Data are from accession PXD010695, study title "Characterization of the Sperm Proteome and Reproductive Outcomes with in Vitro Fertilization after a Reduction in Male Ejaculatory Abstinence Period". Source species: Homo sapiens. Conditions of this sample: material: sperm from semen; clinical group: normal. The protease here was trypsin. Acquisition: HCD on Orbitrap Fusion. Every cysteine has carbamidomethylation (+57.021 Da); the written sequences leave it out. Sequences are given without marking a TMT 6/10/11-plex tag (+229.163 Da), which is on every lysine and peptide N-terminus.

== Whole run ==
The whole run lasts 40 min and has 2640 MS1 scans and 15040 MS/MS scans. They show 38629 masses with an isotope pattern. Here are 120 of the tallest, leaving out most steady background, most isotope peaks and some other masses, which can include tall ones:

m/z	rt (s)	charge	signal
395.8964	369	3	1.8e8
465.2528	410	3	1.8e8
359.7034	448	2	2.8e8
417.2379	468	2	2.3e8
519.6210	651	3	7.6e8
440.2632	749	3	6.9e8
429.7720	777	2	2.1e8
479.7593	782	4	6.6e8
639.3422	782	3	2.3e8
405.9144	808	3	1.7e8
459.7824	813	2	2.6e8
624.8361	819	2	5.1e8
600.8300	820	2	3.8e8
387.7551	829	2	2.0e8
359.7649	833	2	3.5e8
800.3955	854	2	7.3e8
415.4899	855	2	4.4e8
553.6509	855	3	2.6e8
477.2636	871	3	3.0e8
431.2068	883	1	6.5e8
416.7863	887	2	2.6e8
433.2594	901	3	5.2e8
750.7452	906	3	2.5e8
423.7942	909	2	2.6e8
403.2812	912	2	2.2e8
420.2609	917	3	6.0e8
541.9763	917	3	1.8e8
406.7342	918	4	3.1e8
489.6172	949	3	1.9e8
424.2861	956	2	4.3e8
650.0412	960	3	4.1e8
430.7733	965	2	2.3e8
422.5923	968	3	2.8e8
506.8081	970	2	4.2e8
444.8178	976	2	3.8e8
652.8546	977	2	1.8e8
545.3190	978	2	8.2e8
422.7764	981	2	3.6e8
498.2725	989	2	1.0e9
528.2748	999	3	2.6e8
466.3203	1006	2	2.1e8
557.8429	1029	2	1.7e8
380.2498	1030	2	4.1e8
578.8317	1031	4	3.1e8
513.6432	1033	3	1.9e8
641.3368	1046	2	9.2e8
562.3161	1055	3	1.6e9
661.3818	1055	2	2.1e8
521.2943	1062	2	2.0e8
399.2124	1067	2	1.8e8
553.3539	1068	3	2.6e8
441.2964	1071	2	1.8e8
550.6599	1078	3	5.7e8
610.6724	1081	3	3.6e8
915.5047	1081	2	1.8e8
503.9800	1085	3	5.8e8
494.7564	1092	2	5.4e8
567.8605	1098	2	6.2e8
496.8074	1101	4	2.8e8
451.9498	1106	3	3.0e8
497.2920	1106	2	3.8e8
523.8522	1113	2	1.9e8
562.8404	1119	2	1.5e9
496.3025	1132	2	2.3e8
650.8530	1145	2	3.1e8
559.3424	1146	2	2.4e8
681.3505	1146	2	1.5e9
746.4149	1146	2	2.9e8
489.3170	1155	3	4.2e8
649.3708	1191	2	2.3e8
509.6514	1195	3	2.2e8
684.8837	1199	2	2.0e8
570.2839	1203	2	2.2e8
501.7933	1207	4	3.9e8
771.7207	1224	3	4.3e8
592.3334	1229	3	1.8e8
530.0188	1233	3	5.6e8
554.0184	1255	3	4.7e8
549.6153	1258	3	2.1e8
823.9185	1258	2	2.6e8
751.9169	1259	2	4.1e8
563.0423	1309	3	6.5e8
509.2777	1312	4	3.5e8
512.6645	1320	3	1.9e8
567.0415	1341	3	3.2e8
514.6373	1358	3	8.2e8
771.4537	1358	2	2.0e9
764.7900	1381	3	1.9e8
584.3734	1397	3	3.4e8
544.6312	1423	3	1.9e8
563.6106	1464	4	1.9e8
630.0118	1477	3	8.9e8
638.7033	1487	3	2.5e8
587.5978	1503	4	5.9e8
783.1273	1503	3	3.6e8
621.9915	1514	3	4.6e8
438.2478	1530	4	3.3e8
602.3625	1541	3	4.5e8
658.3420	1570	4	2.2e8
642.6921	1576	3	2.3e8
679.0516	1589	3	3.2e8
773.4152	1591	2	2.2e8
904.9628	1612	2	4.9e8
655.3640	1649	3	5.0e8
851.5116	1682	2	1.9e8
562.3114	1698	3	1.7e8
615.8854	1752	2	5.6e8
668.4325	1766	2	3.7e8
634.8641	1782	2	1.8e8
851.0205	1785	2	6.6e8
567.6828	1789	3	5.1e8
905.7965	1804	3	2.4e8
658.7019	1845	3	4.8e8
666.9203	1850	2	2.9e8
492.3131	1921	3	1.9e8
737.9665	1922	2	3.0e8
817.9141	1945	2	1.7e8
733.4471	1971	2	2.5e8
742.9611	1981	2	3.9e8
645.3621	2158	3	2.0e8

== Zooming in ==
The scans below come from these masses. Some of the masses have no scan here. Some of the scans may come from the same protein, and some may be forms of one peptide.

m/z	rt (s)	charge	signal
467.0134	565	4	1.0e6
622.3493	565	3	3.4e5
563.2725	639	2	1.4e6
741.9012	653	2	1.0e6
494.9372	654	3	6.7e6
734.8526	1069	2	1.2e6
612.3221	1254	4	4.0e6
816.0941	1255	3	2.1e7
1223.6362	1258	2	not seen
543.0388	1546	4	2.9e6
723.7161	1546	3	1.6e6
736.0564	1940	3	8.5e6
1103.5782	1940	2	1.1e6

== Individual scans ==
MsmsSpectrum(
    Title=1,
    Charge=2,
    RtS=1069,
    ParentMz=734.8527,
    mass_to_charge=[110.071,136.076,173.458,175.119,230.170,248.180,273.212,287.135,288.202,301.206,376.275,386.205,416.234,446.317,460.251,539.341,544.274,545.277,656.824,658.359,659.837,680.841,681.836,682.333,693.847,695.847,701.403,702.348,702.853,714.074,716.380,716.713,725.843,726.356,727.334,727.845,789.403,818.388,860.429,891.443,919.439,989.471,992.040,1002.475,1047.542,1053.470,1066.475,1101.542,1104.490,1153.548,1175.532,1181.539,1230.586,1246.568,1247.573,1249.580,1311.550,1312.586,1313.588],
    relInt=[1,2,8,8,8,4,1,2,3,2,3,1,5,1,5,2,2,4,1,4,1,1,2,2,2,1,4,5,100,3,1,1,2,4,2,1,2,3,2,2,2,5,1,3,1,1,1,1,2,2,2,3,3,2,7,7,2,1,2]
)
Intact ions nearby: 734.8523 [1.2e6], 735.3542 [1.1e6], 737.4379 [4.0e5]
Fragment assignments: 175.119 -> y1, 230.170 -> whole tag, 273.212 -> a1, 287.135 -> y2-NH3, 301.206 -> b1, 386.205 -> y3-NH3, 416.234 -> b2, 545.277 -> b3, 658.359 -> b4, 702.853 -> parent-CH4SO++, 725.843 -> parent-H2O++, 818.388 -> b5, 860.429 -> y7-CH4SO, 891.443 -> a6, 919.439 -> b6, 989.471 -> y8-CH4SO, 1002.475 -> b7-CH4SO, 1053.470 -> y8, 1066.475 -> b7, 1101.542 -> b8-CH4SO, 1230.586 -> b9-CH4SO
Peptide: ADELCTM(ox)VER
Posterior probability: 90%
Source protein: Testis-specific serine kinase substrate (TSKS, Q9UJT2)

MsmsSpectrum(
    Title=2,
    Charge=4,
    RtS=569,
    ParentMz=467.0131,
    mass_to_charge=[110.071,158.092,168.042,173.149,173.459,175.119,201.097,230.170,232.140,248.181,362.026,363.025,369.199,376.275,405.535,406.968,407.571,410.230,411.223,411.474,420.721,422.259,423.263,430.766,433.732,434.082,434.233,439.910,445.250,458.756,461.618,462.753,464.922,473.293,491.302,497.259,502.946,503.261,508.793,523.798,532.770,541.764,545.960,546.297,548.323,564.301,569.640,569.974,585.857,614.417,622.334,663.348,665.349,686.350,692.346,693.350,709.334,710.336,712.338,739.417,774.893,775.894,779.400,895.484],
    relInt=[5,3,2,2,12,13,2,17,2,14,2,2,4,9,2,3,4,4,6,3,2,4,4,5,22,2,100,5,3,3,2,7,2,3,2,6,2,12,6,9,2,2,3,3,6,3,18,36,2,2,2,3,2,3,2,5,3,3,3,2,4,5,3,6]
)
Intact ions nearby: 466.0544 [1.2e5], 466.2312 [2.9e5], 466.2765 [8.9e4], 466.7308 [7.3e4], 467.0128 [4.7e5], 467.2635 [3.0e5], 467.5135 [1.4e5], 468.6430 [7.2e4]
Fragment assignments: 230.170 -> whole tag, 376.275 -> y1, 410.230 -> y5++, 430.766 -> b4++, 439.910 -> b8+++, 462.753 -> parent-NH3++++, 473.293 -> y2-H2O, 491.302 -> y2, 497.259 -> b10+++, 502.946 -> y10+++, 503.261 -> b3, 523.798 -> b6++, 548.323 -> y3, 663.348 -> y4
Peptide: ESGKADRDGDK
Posterior probability: 99%
Source protein: Cytoplasmic dynein 1 heavy chain 1 (DYNC1H1, Q14204)

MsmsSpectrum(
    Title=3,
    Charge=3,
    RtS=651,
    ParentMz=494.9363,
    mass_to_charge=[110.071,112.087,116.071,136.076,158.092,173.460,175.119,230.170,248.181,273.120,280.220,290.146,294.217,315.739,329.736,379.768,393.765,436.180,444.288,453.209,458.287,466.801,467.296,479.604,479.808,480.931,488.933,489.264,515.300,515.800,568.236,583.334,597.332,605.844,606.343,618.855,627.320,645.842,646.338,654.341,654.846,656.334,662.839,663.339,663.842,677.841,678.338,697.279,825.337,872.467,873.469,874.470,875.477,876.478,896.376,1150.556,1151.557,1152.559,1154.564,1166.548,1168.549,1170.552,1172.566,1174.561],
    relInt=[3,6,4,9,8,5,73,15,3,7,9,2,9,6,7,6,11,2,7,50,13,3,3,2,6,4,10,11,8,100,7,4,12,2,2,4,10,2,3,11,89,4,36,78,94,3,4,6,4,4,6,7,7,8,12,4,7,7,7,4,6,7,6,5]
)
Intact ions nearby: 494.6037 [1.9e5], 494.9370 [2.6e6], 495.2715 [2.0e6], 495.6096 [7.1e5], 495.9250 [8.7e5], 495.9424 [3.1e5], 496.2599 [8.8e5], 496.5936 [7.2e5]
Fragment assignments: 112.087 -> imm R-NH3, 136.076 -> imm Y, 158.092 -> y1-NH3, 175.119 -> y1, 230.170 -> whole tag, 273.120 -> y2-NH3, 290.146 -> y2, 294.217 -> b1++, 329.736 -> b2++, 393.765 -> b3++, 436.180 -> y3-NH3, 453.209 -> y3, 458.287 -> b4++, 488.933 -> parent-H2O+++, 489.264 -> parent-NH3+++, 515.800 -> b5++, 568.236 -> y4, 597.332 -> b6++, 645.842 -> b7-H2O++, 646.338 -> b7-NH3++, 654.846 -> b7++, 697.279 -> y5, 825.337 -> y6, 896.376 -> y7
Peptide: KAQEDYDR
Posterior probability: 99%
Source protein: Enkurin (ENKUR, Q8TC29)

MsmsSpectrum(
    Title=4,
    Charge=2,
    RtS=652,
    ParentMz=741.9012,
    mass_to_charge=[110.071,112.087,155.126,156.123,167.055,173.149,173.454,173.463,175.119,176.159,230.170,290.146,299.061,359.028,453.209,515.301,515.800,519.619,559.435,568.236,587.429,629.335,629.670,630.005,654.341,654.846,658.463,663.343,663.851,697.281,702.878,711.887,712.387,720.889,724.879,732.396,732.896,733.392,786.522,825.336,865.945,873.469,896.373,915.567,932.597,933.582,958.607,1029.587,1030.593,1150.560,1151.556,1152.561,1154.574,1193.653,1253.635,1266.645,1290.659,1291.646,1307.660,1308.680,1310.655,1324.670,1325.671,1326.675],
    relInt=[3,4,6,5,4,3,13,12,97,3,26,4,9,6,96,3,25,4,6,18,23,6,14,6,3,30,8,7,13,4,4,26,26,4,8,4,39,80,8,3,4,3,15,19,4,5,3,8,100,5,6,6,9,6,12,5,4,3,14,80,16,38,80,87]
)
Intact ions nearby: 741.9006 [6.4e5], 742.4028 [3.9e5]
The same neutral mass as scan 3, at another charge and at about the same time. The peaks in common include that scan's b7++, y1, y2, y3, y4, y5, y6 and y7.
Fragment assignments: 112.087 -> imm R-NH3, 175.119 -> y1, 230.170 -> whole tag, 290.146 -> y2, 453.209 -> y3, 515.800 -> b5++, 559.435 -> a1, 568.236 -> y4, 587.429 -> b1, 654.846 -> b7++, 658.463 -> b2, 697.281 -> y5, 732.896 -> parent-H2O++, 733.392 -> parent-NH3++, 786.522 -> b3, 825.336 -> y6, 896.373 -> y7, 915.567 -> b4, 1030.593 -> b5, 1193.653 -> b6, 1291.646 -> b7-NH3, 1308.680 -> b7
Peptide: KAQEDYDR
Posterior probability: 99%
Source protein: Enkurin (ENKUR, Q8TC29)

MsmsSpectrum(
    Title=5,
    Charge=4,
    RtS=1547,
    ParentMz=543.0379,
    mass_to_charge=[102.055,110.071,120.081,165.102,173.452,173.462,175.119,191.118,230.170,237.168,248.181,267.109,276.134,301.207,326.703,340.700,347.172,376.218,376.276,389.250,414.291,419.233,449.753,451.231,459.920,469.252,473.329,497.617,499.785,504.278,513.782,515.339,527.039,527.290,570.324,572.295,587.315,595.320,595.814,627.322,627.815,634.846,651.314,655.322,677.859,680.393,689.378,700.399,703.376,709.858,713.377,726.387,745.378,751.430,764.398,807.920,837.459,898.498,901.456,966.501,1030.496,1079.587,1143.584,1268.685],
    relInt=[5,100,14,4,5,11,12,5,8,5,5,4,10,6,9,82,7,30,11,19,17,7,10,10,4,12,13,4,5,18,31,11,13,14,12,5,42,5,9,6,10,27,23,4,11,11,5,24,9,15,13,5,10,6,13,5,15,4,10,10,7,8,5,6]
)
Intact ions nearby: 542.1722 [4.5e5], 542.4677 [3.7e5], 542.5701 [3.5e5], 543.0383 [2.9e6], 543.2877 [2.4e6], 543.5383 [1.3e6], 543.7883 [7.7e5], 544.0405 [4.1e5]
Fragment assignments: 102.055 -> imm E, 110.071 -> imm H, 120.081 -> imm F, 175.119 -> y1, 230.170 -> whole tag, 267.109 -> internal-EH, 276.134 -> internal-FQ, 301.207 -> b1, 340.700 -> b4++, 347.172 -> internal-AFQ, 376.218 -> b5++, 389.250 -> y3, 414.291 -> b2, 419.233 -> y7-CH4SO++, 449.753 -> b6++, 451.231 -> y7++, 469.252 -> b10+++, 504.278 -> y4, 513.782 -> b7++, 515.339 -> a3, 527.039 -> parent-CH4SO++++, 527.290 -> parent-CH4SO++++ 13C, 570.324 -> b8++, 572.295 -> y9++, 587.315 -> y5-CH4SO, 627.322 -> y10-H2O++, 627.815 -> y10-NH3++, 634.846 -> b9++, 651.314 -> y5, 677.859 -> y11-CH4SO++, 680.393 -> b4, 700.399 -> y6-CH4SO, 703.376 -> b10++, 709.858 -> y11++, 713.377 -> y12-CH4SO++, 745.378 -> y12++, 751.430 -> b5, 764.398 -> y6, 837.459 -> y7-CH4SO, 898.498 -> b6, 901.456 -> y7, 966.501 -> y8-CH4SO, 1030.496 -> y8, 1079.587 -> y9-CH4SO, 1143.584 -> y9, 1268.685 -> b9
Peptide: ALEHAFQLEHIM(ox)DLTR
Posterior probability: 99%
Source protein: Cytoplasmic dynein 1 heavy chain 1 (DYNC1H1, Q14204)

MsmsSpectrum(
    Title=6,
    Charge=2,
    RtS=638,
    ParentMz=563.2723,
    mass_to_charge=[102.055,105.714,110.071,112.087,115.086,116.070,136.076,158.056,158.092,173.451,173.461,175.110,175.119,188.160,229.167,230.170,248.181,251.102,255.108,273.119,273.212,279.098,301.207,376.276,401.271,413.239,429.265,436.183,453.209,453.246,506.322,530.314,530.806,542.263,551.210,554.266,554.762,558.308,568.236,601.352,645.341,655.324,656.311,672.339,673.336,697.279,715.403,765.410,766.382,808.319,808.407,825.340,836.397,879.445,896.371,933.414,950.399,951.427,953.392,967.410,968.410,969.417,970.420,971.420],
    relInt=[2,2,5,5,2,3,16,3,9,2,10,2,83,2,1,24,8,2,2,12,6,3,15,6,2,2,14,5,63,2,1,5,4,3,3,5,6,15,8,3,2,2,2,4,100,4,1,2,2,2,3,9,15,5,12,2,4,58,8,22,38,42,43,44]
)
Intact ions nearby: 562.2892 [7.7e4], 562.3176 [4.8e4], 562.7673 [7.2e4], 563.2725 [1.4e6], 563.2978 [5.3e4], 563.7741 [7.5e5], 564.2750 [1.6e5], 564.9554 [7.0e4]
Compared with scan 3, the neutral mass is about 357.26 Da lighter. Shared peaks include that scan's y1, y3, y4, y5 and y6.
Fragment assignments: 102.055 -> imm E, 112.087 -> imm R-NH3, 136.076 -> imm Y, 158.092 -> y1-NH3, 175.119 -> y1, 230.170 -> whole tag, 251.102 -> internal-DY-CO, 273.119 -> y2-NH3, 273.212 -> a1, 279.098 -> internal-DY, 301.207 -> b1, 401.271 -> a2, 429.265 -> b2, 436.183 -> y3-NH3, 453.209 -> y3, 530.314 -> a3, 551.210 -> y4-NH3, 554.266 -> parent-H2O++, 554.762 -> parent-NH3++, 558.308 -> b3, 568.236 -> y4, 645.341 -> a4, 655.324 -> b4-H2O, 656.311 -> b4-NH3, 673.336 -> b4, 697.279 -> y5, 808.407 -> a5, 825.340 -> y6, 836.397 -> b5, 933.414 -> b6-H2O, 951.427 -> b6
Peptide: AQEDYDR
Posterior probability: 99%
Source protein: Enkurin (ENKUR, Q8TC29)

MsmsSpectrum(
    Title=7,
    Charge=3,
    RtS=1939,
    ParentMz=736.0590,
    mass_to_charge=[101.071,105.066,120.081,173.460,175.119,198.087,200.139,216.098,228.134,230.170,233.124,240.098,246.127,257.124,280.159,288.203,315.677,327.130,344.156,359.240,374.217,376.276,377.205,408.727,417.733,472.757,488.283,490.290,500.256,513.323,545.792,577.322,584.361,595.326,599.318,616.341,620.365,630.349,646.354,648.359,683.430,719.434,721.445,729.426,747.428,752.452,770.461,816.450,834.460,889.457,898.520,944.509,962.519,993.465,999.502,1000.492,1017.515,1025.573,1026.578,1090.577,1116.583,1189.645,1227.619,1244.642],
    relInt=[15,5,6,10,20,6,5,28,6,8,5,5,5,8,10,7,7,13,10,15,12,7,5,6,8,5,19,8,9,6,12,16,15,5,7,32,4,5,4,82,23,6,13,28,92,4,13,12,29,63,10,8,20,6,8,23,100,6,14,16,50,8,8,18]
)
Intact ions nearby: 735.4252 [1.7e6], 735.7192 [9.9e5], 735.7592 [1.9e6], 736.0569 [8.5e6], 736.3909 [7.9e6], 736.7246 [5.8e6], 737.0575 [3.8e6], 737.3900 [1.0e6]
Fragment assignments: 101.071 -> imm Q, 175.119 -> y1, 198.087 -> internal-SQ-H2O, 200.139 -> internal-QV-CO, 216.098 -> internal-SQ, 228.134 -> internal-QV, 230.170 -> whole tag, 257.124 -> internal-QQ, 288.203 -> y2, 344.156 -> internal-SQQ, 359.240 -> y3, 377.205 -> b1, 488.283 -> y4, 490.290 -> b2, 500.256 -> y8-H2O++, 513.323 -> b3-CH4SO, 577.322 -> b3, 584.361 -> b4-CH4SO, 599.318 -> y5-NH3, 616.341 -> y5, 620.365 -> a4, 630.349 -> b4-H2O, 648.359 -> b4, 683.430 -> b5-CH4SO, 719.434 -> a5, 729.426 -> y6, 747.428 -> b5, 770.461 -> b6-CH4SO, 816.450 -> b6-H2O, 834.460 -> b6, 889.457 -> y7, 898.520 -> b7-CH4SO, 944.509 -> b7-H2O, 962.519 -> b7, 999.502 -> y8-H2O, 1000.492 -> y8-NH3, 1017.515 -> y8, 1026.578 -> b8-CH4SO, 1090.577 -> b8, 1116.583 -> y9, 1189.645 -> b9, 1227.619 -> y10-NH3, 1244.642 -> y10
Peptide: M(ox)LSAVSQQVQCIQEALR
Posterior probability: 99%
Source protein: Cytoplasmic dynein 1 heavy chain 1 (DYNC1H1, Q14204)

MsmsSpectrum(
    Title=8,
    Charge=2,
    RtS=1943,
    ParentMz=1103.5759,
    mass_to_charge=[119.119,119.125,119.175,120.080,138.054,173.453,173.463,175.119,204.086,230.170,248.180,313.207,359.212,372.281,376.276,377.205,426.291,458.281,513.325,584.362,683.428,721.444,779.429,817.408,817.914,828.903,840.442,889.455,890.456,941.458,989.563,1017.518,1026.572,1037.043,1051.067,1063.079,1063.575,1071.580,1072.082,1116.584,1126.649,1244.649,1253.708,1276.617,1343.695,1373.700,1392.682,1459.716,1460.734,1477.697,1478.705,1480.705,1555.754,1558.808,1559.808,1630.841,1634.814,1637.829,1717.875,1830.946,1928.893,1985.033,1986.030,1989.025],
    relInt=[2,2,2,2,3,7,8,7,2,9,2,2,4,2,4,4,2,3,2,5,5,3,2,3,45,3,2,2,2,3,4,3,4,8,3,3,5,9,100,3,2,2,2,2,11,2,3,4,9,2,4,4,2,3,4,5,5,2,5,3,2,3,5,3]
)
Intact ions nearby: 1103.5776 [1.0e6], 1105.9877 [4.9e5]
The same neutral mass as scan 7, at another charge and at about the same time. Recurring here: scan 7's b1, y1, y7, y8, y9 and y10.
Fragment assignments: 175.119 -> y1, 230.170 -> whole tag, 377.205 -> b1, 426.291 -> b2-CH4SO, 513.325 -> b3-CH4SO, 584.362 -> b4-CH4SO, 683.428 -> b5-CH4SO, 889.455 -> y7, 890.456 -> y7 13C, 1017.518 -> y8, 1026.572 -> b8-CH4SO, 1071.580 -> parent-CH4SO++, 1116.584 -> y9, 1244.649 -> y10, 1253.708 -> b10-CH4SO, 1459.716 -> y12, 1558.808 -> y13, 1559.808 -> y13 13C
Peptide: M(ox)LSAVSQQVQCIQEALR
Posterior probability: 90%
Source protein: Cytoplasmic dynein 1 heavy chain 1 (DYNC1H1, Q14204)

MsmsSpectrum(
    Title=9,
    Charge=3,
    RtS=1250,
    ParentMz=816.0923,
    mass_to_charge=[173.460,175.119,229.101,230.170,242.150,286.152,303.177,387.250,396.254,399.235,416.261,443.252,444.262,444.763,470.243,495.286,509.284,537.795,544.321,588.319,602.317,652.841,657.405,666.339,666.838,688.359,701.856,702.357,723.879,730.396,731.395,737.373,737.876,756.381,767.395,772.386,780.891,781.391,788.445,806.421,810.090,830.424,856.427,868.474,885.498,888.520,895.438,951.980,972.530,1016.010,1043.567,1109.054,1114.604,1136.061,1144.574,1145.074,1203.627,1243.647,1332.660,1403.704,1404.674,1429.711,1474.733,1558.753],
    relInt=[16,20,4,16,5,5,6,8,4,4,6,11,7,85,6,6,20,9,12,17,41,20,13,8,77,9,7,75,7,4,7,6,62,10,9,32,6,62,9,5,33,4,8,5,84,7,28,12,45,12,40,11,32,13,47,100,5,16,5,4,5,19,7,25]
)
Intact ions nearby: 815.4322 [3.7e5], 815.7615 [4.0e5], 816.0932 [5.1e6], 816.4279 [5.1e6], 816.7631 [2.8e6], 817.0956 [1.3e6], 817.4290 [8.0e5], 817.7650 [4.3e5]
Fragment assignments: 175.119 -> y1, 229.101 -> internal-PM, 230.170 -> whole tag, 242.150 -> internal-LQ, 286.152 -> y2-NH3, 303.177 -> y2, 387.250 -> b3++, 399.235 -> y3-NH3, 416.261 -> y3, 443.252 -> y7++, 444.763 -> b4++, 470.243 -> internal-PMLQ, 509.284 -> b5++, 537.795 -> b6++, 544.321 -> y4, 602.317 -> b7++, 657.405 -> y5, 666.838 -> b8++, 702.357 -> b9++, 737.876 -> b10++, 772.386 -> b11-H2O++, 781.391 -> b11++, 788.445 -> y6, 810.090 -> parent-H2O+++, 868.474 -> y7-NH3, 885.498 -> y7, 888.520 -> b4, 895.438 -> b13++, 951.980 -> b14++, 972.530 -> y8, 1016.010 -> b15++, 1043.567 -> y9, 1114.604 -> y10, 1203.627 -> b7, 1243.647 -> y11, 1332.660 -> b8, 1403.704 -> b9, 1429.711 -> y13, 1474.733 -> b10, 1558.753 -> y14
Peptide: GKEDEGEEAASPMLQIQR
Posterior probability: 99%
Source protein: Cytoplasmic dynein 1 heavy chain 1 (DYNC1H1, Q14204)

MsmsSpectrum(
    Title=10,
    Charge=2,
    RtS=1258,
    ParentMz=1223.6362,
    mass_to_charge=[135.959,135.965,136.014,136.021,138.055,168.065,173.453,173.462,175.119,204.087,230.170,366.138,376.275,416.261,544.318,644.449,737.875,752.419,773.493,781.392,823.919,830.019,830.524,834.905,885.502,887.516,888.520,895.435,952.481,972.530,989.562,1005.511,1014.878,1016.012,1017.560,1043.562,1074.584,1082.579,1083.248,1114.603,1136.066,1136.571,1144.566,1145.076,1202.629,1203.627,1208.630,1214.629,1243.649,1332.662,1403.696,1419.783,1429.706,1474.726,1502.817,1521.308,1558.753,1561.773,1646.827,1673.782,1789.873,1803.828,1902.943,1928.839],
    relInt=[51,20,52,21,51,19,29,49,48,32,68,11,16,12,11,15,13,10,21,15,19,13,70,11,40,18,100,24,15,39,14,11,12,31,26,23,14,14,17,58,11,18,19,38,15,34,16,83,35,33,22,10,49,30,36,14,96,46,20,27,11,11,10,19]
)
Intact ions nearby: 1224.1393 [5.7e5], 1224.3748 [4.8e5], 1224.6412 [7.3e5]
Same neutral mass as scan 9, at another charge and at about the same time. Shared peaks include that scan's y4, y7, y8, y9, y10, y11, y13 and y14.
Fragment assignments: 175.119 -> y1, 230.170 -> whole tag, 416.261 -> y3, 544.318 -> y4, 644.449 -> b2, 737.875 -> b10++, 773.493 -> b3, 781.392 -> b11++, 885.502 -> y7, 888.520 -> b4, 895.435 -> b13++, 972.530 -> y8, 989.562 -> a5, 1016.012 -> b15++, 1017.560 -> b5, 1043.562 -> y9, 1074.584 -> b6, 1114.603 -> y10, 1136.571 -> b17++, 1203.627 -> b7, 1214.629 -> parent-H2O++, 1243.649 -> y11, 1332.662 -> b8, 1403.696 -> b9, 1429.706 -> y13, 1474.726 -> b10, 1558.753 -> y14, 1561.773 -> b11, 1673.782 -> y15, 1789.873 -> b13, 1902.943 -> b14
Peptide: GKEDEGEEAASPMLQIQR
Posterior probability: 99%
Source protein: Cytoplasmic dynein 1 heavy chain 1 (DYNC1H1, Q14204)

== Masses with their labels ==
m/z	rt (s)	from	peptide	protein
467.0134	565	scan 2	ESGKADRDGDK	DYNC1H1
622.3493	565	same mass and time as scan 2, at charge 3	ESGKADRDGDK	DYNC1H1
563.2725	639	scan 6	AQEDYDR	ENKUR
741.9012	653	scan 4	KAQEDYDR	ENKUR
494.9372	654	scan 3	KAQEDYDR	ENKUR
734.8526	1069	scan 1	ADELCTM(ox)VER	TSKS
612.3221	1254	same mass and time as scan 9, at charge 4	GKEDEGEEAASPMLQIQR	DYNC1H1
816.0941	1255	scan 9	GKEDEGEEAASPMLQIQR	DYNC1H1
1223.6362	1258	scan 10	GKEDEGEEAASPMLQIQR	DYNC1H1
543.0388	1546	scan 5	ALEHAFQLEHIM(ox)DLTR	DYNC1H1
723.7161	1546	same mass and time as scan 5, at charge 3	ALEHAFQLEHIM(ox)DLTR	DYNC1H1
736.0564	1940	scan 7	M(ox)LSAVSQQVQCIQEALR	DYNC1H1
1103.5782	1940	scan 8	M(ox)LSAVSQQVQCIQEALR	DYNC1H1

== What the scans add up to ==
- Scans 2, 5, 7, 8, 9 and 10: 4 peptides of Cytoplasmic dynein 1 heavy chain 1 (DYNC1H1, Q14204). These scans cover residues 167-177, 1967-1983, 2400-2417 and 2436-2451 of its 4646 residues.
- Scans 3, 4 and 6: 2 peptides of Enkurin (ENKUR, Q8TC29). These scans cover residues 167-174 of its 256 residues.